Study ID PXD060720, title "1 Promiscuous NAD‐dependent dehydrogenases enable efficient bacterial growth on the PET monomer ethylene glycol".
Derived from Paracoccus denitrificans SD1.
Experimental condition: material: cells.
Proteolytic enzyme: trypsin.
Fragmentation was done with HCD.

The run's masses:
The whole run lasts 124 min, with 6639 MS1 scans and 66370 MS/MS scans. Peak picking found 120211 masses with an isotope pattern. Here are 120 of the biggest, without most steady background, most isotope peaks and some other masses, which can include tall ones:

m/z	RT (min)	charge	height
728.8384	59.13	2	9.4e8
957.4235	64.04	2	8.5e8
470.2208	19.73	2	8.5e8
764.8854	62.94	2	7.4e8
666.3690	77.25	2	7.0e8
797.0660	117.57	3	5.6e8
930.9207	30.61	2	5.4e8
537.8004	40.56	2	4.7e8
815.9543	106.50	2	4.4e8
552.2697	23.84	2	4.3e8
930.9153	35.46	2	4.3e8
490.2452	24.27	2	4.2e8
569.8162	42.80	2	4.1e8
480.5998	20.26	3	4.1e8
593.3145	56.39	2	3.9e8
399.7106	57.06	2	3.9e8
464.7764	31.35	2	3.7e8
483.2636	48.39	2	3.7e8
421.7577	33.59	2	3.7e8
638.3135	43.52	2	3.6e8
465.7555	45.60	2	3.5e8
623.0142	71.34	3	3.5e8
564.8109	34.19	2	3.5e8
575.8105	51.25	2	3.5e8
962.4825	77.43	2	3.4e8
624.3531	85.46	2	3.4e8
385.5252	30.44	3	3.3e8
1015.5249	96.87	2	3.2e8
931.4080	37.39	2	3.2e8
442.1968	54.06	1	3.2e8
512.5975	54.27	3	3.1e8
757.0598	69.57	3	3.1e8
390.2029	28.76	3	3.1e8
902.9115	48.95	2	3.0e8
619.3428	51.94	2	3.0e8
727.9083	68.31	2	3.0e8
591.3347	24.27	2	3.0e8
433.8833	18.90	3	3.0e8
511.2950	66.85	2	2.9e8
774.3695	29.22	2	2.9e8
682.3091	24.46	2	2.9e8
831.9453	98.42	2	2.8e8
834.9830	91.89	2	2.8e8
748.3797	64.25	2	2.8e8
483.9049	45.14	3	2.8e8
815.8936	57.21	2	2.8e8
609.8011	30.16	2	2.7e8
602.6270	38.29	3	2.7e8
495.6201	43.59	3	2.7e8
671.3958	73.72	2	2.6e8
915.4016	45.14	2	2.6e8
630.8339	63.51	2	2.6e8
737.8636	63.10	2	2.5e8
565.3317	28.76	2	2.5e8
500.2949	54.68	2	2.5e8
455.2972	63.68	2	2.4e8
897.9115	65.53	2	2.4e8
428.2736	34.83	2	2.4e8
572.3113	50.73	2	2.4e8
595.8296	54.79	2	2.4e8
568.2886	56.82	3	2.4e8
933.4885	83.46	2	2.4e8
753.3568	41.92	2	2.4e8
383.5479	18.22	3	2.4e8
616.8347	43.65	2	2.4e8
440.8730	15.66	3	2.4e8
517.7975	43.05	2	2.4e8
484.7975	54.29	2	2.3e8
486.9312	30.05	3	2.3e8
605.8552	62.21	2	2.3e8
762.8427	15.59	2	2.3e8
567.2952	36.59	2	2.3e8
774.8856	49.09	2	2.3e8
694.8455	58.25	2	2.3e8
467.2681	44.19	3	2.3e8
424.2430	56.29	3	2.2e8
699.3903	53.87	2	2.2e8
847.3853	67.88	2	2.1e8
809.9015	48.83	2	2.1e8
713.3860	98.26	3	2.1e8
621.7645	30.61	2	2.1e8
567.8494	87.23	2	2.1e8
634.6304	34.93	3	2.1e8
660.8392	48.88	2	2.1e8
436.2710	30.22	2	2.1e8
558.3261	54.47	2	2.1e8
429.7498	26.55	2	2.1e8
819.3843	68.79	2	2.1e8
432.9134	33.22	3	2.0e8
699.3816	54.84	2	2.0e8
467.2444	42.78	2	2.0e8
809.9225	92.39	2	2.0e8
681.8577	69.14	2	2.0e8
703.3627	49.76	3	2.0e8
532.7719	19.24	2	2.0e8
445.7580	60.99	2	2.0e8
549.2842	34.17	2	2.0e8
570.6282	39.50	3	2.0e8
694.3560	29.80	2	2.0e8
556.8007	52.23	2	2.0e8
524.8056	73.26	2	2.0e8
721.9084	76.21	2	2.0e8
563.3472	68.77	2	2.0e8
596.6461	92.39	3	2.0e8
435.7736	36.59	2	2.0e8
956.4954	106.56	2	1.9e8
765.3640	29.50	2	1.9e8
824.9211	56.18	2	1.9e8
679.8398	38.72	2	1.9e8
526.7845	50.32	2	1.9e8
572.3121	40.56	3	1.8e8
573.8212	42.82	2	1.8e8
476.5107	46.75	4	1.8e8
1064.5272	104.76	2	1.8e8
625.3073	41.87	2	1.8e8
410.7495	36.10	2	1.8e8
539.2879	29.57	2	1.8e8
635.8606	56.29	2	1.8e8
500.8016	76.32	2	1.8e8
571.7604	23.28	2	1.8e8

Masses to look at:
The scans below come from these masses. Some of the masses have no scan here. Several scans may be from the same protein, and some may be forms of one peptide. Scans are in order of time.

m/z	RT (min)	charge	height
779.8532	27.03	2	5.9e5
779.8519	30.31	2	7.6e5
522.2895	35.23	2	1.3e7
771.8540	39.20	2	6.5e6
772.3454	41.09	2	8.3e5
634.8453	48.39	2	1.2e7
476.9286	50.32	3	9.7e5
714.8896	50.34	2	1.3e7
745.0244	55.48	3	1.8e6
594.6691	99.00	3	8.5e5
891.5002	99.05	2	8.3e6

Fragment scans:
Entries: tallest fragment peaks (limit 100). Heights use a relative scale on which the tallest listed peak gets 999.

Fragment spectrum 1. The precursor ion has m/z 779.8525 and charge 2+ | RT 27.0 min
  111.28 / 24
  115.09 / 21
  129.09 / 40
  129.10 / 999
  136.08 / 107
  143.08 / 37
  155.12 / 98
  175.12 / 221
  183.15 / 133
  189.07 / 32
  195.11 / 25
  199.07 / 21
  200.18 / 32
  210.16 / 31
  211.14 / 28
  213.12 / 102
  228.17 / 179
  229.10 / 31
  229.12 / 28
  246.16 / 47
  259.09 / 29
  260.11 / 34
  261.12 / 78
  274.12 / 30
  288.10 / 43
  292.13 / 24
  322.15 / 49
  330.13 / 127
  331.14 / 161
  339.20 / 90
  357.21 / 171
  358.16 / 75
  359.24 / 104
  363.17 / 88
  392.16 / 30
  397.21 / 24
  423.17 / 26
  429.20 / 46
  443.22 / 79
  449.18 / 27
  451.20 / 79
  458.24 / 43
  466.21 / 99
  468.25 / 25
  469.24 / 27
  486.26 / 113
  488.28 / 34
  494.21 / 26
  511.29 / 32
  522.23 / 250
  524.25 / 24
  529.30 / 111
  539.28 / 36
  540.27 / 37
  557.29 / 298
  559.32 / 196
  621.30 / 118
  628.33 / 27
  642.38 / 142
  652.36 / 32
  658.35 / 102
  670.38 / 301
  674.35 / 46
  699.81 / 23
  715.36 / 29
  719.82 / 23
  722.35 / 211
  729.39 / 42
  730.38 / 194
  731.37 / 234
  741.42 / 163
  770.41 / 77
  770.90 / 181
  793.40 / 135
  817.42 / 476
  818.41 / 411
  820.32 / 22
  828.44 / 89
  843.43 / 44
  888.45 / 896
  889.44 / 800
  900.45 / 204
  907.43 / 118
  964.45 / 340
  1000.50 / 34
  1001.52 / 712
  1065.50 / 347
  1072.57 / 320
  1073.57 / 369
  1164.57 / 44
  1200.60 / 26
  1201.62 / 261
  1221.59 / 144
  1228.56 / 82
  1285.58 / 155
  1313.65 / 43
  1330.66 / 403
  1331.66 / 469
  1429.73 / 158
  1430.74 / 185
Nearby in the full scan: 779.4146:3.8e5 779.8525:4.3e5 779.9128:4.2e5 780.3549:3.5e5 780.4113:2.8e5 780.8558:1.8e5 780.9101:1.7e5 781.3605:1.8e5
Interpreted peaks: 115.09 a2, 136.08 imm. Y, 143.08 b2, 175.12 y1, 274.12 b3, 322.15 y2, 331.14 b4, 451.20 y3, 458.24 y4-CH4SO, 466.21 a5, 494.21 b5, 522.23 y4, 524.25 y10-H2O^2, 621.30 y5, 658.35 y6-CH4SO, 699.81 y13-H2O^2, 722.35 y6, 729.39 y7-CH4SO, 843.43 y8-CH4SO, 900.45 y9-CH4SO, 907.43 y8, 964.45 y9, 1065.50 y10, 1164.57 y11-CH4SO, 1221.59 y12-CH4SO, 1228.56 y11, 1285.58 y12
Plausible peptides: {"AAMGYTGNATVAEM(+15.99)R": 0.99}
Protein: Inosine-5'-monophosphate dehydrogenase (guaB, A1AZL0)

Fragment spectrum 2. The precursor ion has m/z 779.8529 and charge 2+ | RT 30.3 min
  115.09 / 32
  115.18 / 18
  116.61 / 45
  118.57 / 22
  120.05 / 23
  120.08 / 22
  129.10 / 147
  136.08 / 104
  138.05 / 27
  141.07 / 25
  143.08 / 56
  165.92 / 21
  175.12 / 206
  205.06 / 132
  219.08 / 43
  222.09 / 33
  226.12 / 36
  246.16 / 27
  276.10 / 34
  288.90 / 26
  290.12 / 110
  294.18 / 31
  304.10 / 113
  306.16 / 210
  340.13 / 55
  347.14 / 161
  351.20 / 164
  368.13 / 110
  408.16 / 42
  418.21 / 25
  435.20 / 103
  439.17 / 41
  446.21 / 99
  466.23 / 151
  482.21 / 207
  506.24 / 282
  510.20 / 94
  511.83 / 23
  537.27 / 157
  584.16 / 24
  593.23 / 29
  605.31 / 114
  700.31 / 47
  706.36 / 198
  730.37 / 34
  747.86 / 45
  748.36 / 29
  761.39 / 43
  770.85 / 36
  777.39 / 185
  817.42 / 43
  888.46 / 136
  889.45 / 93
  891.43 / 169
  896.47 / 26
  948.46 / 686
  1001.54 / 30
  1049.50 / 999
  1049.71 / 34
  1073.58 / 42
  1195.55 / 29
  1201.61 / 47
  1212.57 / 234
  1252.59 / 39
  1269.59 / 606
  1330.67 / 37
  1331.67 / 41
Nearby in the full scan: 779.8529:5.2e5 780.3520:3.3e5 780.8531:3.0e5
Interpreted peaks: 115.09 a2, 136.08 imm. Y, 143.08 b2, 175.12 y1, 205.06 int M(+15.99)G, 219.08 int AM(+15.99), 226.12 b3-CH4SO, 276.10 int AM(+15.99)G, 290.12 b3, 306.16 y2, 347.14 b4, 368.13 int M(+15.99)GY, 435.20 y3, 439.17 int AM(+15.99)GY, 446.21 b5-CH4SO, 482.21 a5, 506.24 y4, 510.20 b5, 593.23 b6-H2O, 605.31 y5, 700.31 y13-NH3^2, 706.36 y6, 770.85 p-H2O^2, 777.39 y7, 891.43 y8, 948.46 y9, 1049.50 y10, 1195.55 y11-NH3, 1212.57 y11, 1269.59 y12
Plausible peptides: {"AAM(+15.99)GYTGNATVAEMR": 0.99}
Protein: Inosine-5'-monophosphate dehydrogenase (guaB, A1AZL0)

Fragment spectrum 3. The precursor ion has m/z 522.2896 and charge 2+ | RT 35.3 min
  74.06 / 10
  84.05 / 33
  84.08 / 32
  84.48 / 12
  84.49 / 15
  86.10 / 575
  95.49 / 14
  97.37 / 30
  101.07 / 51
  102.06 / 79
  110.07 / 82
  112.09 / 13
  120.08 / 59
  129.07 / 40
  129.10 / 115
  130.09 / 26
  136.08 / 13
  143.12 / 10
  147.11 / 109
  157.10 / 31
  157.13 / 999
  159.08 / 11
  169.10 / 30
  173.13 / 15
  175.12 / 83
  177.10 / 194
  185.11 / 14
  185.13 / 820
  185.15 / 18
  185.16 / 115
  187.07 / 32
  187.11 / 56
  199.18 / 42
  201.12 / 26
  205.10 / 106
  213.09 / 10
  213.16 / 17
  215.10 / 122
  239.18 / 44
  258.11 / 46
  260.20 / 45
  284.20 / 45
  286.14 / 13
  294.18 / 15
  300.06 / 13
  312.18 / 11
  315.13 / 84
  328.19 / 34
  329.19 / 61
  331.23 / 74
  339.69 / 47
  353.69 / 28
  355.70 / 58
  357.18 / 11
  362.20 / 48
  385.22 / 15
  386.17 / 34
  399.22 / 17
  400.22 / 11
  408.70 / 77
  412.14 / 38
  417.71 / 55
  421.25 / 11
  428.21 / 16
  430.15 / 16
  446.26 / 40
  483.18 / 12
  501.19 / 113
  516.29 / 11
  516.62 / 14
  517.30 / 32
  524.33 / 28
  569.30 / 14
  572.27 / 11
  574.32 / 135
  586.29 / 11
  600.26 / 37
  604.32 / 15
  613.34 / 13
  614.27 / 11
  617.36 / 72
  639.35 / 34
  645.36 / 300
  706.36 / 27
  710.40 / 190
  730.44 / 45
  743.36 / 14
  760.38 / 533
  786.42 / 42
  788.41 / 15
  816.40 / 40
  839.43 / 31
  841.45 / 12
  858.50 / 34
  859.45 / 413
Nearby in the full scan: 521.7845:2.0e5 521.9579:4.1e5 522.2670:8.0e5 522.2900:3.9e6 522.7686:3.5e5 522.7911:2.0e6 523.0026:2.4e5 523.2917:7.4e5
Interpreted peaks: 84.08 imm. K-NH3, 86.10 imm. L/I, 129.10 y1-H2O, 130.09 y1-NH3, 147.11 y1, 157.13 a2, 159.08 int DA-CO, 185.13 b2, 185.16 int LV-CO, 187.07 int DA, 187.11 int VD-CO, 213.16 int LV, 215.10 int VD, 260.20 y2, 284.20 b3, 286.14 int VDA, 315.13 int DAGA, 328.19 int LVD, 331.23 y3, 399.22 b4, 446.26 y4, 517.30 y5, 574.32 y6, 645.36 y7, 743.36 y8-NH3, 760.38 y8, 859.45 y9
Plausible peptides: {"ALVDAGADAIK": 0.99}
Protein: Inosine-5'-monophosphate dehydrogenase (guaB, A1AZL0)
Probably co-isolated: AGEFDLVHR (2+), giving 129.07 b2, 175.12 y1, 258.11 b3, 312.18 y2, 524.33 y4, 639.35 y5, 786.42 y6

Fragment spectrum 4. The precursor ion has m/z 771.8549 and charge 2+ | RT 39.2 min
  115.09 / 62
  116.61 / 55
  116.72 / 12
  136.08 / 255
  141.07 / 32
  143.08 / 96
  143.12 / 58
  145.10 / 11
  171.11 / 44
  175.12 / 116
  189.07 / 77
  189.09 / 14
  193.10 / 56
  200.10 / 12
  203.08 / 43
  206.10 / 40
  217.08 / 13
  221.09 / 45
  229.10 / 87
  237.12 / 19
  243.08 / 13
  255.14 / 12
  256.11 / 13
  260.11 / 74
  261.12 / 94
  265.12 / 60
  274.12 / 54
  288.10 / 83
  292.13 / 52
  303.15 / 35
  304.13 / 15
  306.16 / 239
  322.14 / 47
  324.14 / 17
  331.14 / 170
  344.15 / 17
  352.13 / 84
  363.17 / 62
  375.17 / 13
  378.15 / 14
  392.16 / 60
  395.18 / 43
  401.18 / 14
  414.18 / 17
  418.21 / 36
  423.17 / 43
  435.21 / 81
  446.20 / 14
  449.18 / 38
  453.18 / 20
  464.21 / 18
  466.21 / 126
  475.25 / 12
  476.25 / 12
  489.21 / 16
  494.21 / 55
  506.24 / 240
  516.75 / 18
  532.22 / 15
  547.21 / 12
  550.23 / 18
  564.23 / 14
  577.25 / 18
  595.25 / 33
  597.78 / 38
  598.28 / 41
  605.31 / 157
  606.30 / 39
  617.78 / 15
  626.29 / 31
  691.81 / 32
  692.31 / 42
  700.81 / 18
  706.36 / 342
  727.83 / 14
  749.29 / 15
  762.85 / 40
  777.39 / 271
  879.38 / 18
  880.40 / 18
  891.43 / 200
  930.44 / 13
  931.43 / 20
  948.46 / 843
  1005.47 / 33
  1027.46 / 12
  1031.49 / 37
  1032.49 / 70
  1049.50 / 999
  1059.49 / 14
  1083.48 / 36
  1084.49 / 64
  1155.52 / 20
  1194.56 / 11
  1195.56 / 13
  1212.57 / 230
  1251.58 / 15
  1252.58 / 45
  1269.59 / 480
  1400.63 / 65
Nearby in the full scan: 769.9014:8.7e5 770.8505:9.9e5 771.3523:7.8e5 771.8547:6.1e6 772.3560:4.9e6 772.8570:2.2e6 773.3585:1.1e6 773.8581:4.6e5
Against scan 1, this peptide measures about 16.00 Da lighter. The peaks in common include that scan's b2, b3, b4, b5 and y1. Shifted by that mass: that scan's y2 to 306.16, y4 to 506.24, y5 to 605.31, y6 to 706.36, y8 to 891.43.
Interpreted peaks: 115.09 a2, 136.08 imm. Y, 143.08 b2, 143.12 int VA-CO, 171.11 int VA, 175.12 y1, 189.07 int MG, 193.10 int GY-CO, 203.08 int AM, 221.09 int GY, 237.12 int YT-CO, 256.11 b3-H2O, 260.11 int AMG, 265.12 int YT, 274.12 b3, 303.15 a4, 304.13 int GYT-H2O, 306.16 y2, 322.14 int GYT, 331.14 b4, 344.15 int TGNA, 352.13 int MGY, 423.17 int AMGY, 453.18 int MGYT, 466.21 a5, 489.21 y4-NH3, 494.21 b5, 506.24 y4, 577.25 b6-H2O, 595.25 b6, 597.78 y11-H2O^2, 598.28 y11-NH3^2, 605.31 y5, 626.29 y12-H2O^2, 691.81 y13-H2O^2, 692.31 y13-NH3^2, 700.81 y13^2, 706.36 y6, 727.83 y14-NH3^2, 749.29 b8-NH3, 762.85 p-H2O^2, 777.39 y7, 891.43 y8, 931.43 y9-NH3, 948.46 y9, 1031.49 y10-H2O, 1032.49 y10-NH3, 1049.50 y10, 1194.56 y11-H2O, 1195.56 y11-H2O iso1, 1212.57 y11, 1251.58 y12-H2O, 1269.59 y12, 1400.63 y13
Plausible peptides: {"AAMGYTGNATVAEMR": 0.99}
Protein: Inosine-5'-monophosphate dehydrogenase (guaB, A1AZL0)

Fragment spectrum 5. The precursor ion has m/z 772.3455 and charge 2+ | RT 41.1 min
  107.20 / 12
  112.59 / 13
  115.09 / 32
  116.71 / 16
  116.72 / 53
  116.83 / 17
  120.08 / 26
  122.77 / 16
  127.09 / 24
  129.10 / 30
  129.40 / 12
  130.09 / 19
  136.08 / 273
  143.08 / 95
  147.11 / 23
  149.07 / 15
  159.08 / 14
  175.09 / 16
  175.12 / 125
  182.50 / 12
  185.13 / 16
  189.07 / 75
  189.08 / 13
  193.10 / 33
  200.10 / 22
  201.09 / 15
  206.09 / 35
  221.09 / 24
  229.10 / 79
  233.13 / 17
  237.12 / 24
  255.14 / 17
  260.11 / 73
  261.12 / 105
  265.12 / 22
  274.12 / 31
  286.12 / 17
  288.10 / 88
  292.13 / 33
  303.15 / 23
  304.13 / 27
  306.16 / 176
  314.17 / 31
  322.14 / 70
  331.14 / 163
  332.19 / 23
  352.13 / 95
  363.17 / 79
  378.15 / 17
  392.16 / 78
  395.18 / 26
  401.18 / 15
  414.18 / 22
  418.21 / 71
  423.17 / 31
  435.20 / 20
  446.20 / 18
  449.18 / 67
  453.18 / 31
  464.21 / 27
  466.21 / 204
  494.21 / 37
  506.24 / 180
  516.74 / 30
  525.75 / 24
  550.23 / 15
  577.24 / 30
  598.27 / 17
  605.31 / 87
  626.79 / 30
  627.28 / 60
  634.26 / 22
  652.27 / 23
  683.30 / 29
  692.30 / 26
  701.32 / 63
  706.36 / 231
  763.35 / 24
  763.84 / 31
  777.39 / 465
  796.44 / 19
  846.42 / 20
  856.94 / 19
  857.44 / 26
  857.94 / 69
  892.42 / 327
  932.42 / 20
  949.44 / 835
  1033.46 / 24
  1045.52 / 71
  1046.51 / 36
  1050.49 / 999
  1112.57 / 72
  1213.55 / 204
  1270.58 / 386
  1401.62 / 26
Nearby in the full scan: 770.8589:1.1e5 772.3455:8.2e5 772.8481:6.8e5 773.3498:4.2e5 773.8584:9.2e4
Relative to scan 4, the neutral mass is about 0.98 Da heavier. Shared peaks include that scan's b4, b5, y1, y2, y4, y5, y6 and y7. Shifted by that mass: that scan's y8 to 892.42, y9 to 949.44, y10 to 1050.49, y11 to 1213.55, y12 to 1270.58.
Interpreted peaks: 115.09 a2, 136.08 imm. Y, 143.08 b2, 159.08 int TG, 175.12 y1, 189.07 int MG, 193.10 int GY-CO, 201.09 int AE, 221.09 int GY, 237.12 int YT-CO, 260.11 int AMG, 265.12 int YT, 274.12 b3, 303.15 a4, 304.13 int GYT-H2O, 306.16 y2, 322.14 int GYT, 331.14 b4, 352.13 int MGY, 423.17 int AMGY, 435.20 y3, 453.18 int MGYT, 466.21 a5, 494.21 b5, 506.24 y4, 516.74 y10-H2O^2, 525.75 y10^2, 577.24 b6-H2O, 598.27 y11-H2O^2, 605.31 y5, 626.79 y12-H2O^2, 627.28 y12-NH3^2, 634.26 b7-H2O, 692.30 y13-H2O^2, 706.36 y6, 763.35 p-H2O^2, 763.84 p-H2O^2 iso1, 777.39 y7, 892.42 y8, 932.42 y9-NH3, 949.44 y9, 1033.46 y10-NH3, 1050.49 y10, 1213.55 y11, 1270.58 y12, 1401.62 y13
Plausible peptides: {"AAMGYTGN(+0.98)ATVAEMR": 0.99}
Protein: Inosine-5'-monophosphate dehydrogenase (guaB, A1AZL0)

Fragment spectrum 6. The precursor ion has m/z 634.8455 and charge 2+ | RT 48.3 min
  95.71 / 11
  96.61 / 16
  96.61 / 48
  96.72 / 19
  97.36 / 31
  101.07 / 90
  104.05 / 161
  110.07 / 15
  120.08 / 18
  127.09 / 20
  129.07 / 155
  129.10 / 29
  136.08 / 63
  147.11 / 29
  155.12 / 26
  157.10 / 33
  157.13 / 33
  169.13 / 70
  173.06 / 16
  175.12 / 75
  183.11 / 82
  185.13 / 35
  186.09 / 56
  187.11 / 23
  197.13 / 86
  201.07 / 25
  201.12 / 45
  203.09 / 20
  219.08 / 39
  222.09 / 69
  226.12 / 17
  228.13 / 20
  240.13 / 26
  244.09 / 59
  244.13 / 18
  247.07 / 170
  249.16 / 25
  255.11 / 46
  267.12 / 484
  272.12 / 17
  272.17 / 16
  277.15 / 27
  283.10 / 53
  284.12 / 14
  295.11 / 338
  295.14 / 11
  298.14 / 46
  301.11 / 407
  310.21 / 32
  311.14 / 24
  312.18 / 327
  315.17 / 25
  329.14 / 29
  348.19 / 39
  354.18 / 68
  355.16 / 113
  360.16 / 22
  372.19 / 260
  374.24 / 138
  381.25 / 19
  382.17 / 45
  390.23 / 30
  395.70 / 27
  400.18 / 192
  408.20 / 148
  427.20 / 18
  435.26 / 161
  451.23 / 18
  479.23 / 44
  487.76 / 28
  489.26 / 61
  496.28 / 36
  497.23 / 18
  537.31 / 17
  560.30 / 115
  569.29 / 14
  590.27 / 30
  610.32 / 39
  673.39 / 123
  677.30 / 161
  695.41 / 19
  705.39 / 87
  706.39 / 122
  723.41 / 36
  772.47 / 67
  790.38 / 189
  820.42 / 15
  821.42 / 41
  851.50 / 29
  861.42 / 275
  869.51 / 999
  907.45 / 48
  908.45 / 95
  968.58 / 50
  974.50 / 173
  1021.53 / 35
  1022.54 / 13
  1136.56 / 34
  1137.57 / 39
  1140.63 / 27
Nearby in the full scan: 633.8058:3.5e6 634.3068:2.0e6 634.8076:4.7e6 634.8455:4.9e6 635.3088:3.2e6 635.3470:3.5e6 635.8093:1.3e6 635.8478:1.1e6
Interpreted peaks: 101.07 a2, 129.07 b2, 129.10 y1-H2O, 147.11 y1, 186.09 b3, 228.13 int GGI, 244.09 int AGD, 272.12 int GDV, 283.10 b4-H2O, 301.11 b4, 310.21 int PVI, 372.19 a5, 374.24 y4, 381.25 int PVIA, 382.17 b5-H2O, 400.18 b5, 435.26 y9^2, 489.26 y5, 496.28 int PVIAD, 497.23 b6, 560.30 y6, 673.39 y7, 851.50 y9-H2O, 869.51 y9, 968.58 y10, 1140.63 y12
Plausible peptides: {"GAGDVPVIADGGIK": 0.99}
Protein: Inosine-5'-monophosphate dehydrogenase (guaB, A1AZL0)
Probably co-isolated: MDISDPAFTAAK (2+), giving 247.07 b2, 360.16 b3, 390.23 y4, 537.31 y5, 705.39 y7, 820.42 y8, 907.45 y9

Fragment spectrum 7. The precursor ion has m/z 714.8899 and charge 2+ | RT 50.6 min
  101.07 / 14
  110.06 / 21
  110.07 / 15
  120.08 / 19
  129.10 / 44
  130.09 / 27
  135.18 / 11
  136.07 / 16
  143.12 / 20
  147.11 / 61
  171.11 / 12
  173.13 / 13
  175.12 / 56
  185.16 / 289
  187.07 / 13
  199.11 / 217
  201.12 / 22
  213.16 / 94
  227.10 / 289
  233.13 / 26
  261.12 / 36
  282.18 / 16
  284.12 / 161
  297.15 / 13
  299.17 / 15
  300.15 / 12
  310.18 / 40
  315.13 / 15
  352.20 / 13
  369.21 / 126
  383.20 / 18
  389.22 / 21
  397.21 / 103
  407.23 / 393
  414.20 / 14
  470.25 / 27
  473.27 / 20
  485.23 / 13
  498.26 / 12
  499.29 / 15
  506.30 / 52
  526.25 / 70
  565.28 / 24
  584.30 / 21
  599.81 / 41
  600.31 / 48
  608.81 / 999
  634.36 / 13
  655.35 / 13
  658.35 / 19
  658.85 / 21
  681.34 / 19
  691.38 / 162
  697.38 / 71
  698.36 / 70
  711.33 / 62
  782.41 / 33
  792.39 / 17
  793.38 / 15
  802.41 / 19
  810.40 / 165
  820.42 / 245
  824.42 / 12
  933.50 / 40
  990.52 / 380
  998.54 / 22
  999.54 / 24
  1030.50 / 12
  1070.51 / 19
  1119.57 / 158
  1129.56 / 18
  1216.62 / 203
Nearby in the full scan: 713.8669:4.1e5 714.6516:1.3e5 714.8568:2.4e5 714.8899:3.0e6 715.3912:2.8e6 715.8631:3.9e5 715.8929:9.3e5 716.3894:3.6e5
Interpreted peaks: 101.07 imm. Q, 129.10 y1-H2O, 130.09 y1-NH3, 136.07 imm. Y, 143.12 int GI-CO, 147.11 y1, 171.11 int GI, 185.16 a2, 187.07 int EG, 199.11 int PE-CO, 213.16 b2, 227.10 int PE, 233.13 int PY-CO, 261.12 int PY, 284.12 int PEG, 300.15 int EGI, 310.18 y2, 315.13 int EGQ, 389.22 y3-H2O, 397.21 int PEGI, 407.23 y3, 414.20 int EGQV, 506.30 y4, 526.25 int PEGIE, 599.81 y11-H2O^2, 600.31 y11-NH3^2, 608.81 y11^2, 634.36 y5, 658.35 y12^2, 658.85 y12^2 iso1, 691.38 y6, 802.41 y7-H2O, 820.42 y7, 933.50 y8, 990.52 y9, 1119.57 y10, 1216.62 y11
Plausible peptides: {"LVPEGIEGQVPYK": 0.99}
Protein: Inosine-5'-monophosphate dehydrogenase (guaB, A1AZL0)

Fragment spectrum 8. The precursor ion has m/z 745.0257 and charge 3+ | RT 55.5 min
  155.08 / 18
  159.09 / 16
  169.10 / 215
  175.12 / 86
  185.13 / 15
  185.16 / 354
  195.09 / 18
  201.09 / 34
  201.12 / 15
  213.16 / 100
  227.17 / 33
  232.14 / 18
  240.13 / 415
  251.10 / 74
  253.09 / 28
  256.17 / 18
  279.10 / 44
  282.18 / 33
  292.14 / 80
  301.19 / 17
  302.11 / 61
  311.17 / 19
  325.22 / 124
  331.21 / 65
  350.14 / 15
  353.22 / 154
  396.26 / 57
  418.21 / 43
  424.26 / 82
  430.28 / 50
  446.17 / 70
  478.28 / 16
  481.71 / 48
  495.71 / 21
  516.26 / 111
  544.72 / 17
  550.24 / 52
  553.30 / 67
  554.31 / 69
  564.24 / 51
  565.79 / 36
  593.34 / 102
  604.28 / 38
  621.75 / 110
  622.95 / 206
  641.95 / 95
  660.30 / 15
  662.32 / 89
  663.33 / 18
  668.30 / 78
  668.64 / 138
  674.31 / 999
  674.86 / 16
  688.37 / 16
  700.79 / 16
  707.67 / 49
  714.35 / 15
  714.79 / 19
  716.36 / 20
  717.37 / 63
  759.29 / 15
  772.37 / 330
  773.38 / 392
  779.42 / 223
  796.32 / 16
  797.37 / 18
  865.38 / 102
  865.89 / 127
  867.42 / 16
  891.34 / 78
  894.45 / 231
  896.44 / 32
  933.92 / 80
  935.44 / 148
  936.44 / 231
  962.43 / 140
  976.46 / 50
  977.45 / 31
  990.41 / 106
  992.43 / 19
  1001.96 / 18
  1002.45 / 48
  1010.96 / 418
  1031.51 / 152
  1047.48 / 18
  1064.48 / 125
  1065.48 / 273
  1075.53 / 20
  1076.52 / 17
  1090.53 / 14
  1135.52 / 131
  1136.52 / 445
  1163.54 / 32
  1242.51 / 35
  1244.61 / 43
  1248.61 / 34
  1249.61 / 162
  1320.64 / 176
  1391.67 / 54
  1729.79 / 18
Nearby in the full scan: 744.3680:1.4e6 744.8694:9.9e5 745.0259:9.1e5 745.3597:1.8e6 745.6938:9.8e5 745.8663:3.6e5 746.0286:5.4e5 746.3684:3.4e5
Interpreted peaks: no assignments
Plausible peptides: unassigned

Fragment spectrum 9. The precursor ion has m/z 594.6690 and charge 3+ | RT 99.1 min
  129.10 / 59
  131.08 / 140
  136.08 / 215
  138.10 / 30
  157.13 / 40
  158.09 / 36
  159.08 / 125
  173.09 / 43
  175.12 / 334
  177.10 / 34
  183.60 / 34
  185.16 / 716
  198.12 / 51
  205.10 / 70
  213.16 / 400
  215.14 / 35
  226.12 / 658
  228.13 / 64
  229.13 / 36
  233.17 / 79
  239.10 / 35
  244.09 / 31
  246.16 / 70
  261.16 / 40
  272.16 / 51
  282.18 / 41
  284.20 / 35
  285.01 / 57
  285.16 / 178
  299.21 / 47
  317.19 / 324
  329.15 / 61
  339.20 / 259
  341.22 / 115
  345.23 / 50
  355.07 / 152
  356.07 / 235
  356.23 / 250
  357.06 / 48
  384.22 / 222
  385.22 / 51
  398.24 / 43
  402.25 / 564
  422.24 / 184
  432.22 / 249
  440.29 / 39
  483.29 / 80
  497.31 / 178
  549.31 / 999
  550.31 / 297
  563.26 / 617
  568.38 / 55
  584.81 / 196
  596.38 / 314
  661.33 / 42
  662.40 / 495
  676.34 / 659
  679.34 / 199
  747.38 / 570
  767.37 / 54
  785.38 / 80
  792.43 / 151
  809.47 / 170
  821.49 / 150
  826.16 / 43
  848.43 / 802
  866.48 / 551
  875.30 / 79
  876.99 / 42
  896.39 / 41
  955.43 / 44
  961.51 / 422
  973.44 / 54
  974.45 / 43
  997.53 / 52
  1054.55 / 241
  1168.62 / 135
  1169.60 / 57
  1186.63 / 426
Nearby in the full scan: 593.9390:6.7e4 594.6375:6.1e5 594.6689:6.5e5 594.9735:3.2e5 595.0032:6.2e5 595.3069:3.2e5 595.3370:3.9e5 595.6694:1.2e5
Interpreted peaks: 158.09 y1-NH3, 173.09 int TA, 175.12 y1, 185.16 a2, 198.12 int PQ-CO, 213.16 b2, 215.14 int LT, 226.12 int PQ, 228.13 int VAG, 229.13 y2-NH3, 246.16 y2, 284.20 b3, 285.16 int AGVG, 317.19 y3, 339.20 int PQL, 341.22 b4, 432.22 y4, 440.29 b5, 497.31 b6, 563.26 y5, 568.38 a7, 584.81 y11-H2O^2, 596.38 b7, 676.34 y6, 747.38 y7, 821.49 b9, 848.43 y8, 961.51 y9, 1168.62 y11-H2O, 1169.60 y11-NH3, 1186.63 y11
Plausible peptides: {"IVAGVGVPQLTAIMDAAR": 0.99}
Protein: Inosine-5'-monophosphate dehydrogenase (guaB, A1AZL0)
Probably co-isolated: SALGGVDQGMGFLFGVAR (3+), giving 159.08 b2, 272.16 b3, 345.23 y3, 402.25 y4, 549.31 y5, 662.40 y6, 785.38 b9, 809.47 y7, 866.48 y8, 973.44 b11, 997.53 y9, 1054.55 y10

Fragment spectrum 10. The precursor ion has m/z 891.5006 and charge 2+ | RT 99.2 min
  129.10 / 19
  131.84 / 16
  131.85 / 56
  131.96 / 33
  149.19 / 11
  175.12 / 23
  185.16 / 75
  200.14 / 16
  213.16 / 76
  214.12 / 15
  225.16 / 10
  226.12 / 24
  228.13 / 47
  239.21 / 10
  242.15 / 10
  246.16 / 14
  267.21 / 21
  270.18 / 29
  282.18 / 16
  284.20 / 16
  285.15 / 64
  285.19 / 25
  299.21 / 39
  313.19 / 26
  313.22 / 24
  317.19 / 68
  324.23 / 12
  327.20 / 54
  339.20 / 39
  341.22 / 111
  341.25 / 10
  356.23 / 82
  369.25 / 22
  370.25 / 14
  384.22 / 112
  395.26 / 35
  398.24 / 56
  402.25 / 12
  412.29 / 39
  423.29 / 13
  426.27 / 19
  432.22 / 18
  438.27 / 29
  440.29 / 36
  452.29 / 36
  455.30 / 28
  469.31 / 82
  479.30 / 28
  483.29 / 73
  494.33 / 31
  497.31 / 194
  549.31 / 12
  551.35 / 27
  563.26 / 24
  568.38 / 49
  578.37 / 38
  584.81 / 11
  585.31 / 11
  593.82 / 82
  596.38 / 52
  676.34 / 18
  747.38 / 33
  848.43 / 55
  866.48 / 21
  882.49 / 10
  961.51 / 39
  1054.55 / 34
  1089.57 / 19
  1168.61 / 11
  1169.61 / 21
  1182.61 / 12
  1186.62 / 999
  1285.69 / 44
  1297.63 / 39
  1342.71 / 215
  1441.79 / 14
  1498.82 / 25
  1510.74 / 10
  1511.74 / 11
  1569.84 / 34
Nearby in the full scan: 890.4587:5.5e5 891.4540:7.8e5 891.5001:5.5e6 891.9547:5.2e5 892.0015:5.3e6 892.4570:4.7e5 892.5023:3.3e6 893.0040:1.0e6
The same neutral mass as scan 9, at another charge and at about the same time. Shared peaks include scan 9's y3, y4, y5, y6, y7, y8, y9 and y11.
Interpreted peaks: 175.12 y1, 185.16 a2, 213.16 b2, 214.12 int GVG, 226.12 int PQ, 228.13 int VAG, 242.15 int QL, 246.16 y2, 284.20 b3, 285.15 int AGVG, 313.19 int GVGV, 313.22 a4, 317.19 y3, 327.20 int VAGV, 339.20 int PQL, 341.22 b4, 412.29 a5, 432.22 y4, 438.27 int VPQL, 440.29 b5, 469.31 a6, 479.30 b6-H2O, 497.31 b6, 563.26 y5, 568.38 a7, 578.37 b7-H2O, 584.81 y11-H2O^2, 585.31 y11-NH3^2, 593.82 y11^2, 596.38 b7, 676.34 y6, 747.38 y7, 848.43 y8, 882.49 p-H2O^2, 961.51 y9, 1089.57 y10, 1168.61 y11-H2O, 1169.61 y11-NH3, 1186.62 y11, 1285.69 y12, 1342.71 y13, 1441.79 y14, 1498.82 y15, 1569.84 y16
Plausible peptides: {"IVAGVGVPQLTAIMDAAR": 0.99}
Protein: Inosine-5'-monophosphate dehydrogenase (guaB, A1AZL0)
Probably co-isolated: SALGGVDQGMGFLFGVAR (2+), giving 402.25 y4, 549.31 y5, 866.48 y8, 1054.55 y10, 1182.61 y11, 1297.63 y12, 1510.74 y15

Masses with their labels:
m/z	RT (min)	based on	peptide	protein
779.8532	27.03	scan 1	AAMGYTGNATVAEM(+15.99)R	guaB
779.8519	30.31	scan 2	AAM(+15.99)GYTGNATVAEMR	guaB
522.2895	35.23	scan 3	ALVDAGADAIK	guaB
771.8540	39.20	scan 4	AAMGYTGNATVAEMR	guaB
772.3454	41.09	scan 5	AAMGYTGN(+0.98)ATVAEMR	guaB
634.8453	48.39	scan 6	GAGDVPVIADGGIK	guaB
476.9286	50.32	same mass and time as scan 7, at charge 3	LVPEGIEGQVPYK	guaB
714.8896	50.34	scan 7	LVPEGIEGQVPYK	guaB
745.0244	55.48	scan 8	unlabelled	-
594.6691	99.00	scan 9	IVAGVGVPQLTAIMDAAR	guaB
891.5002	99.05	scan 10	IVAGVGVPQLTAIMDAAR	guaB

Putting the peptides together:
- Scans 1, 2, 3, 4, 5, 6, 7, 9 and 10: 5 peptides of Inosine-5'-monophosphate dehydrogenase (guaB, A1AZL0). These scans cover residues 283-293, 306-337, 407-419 and 435-449 of its 482 residues.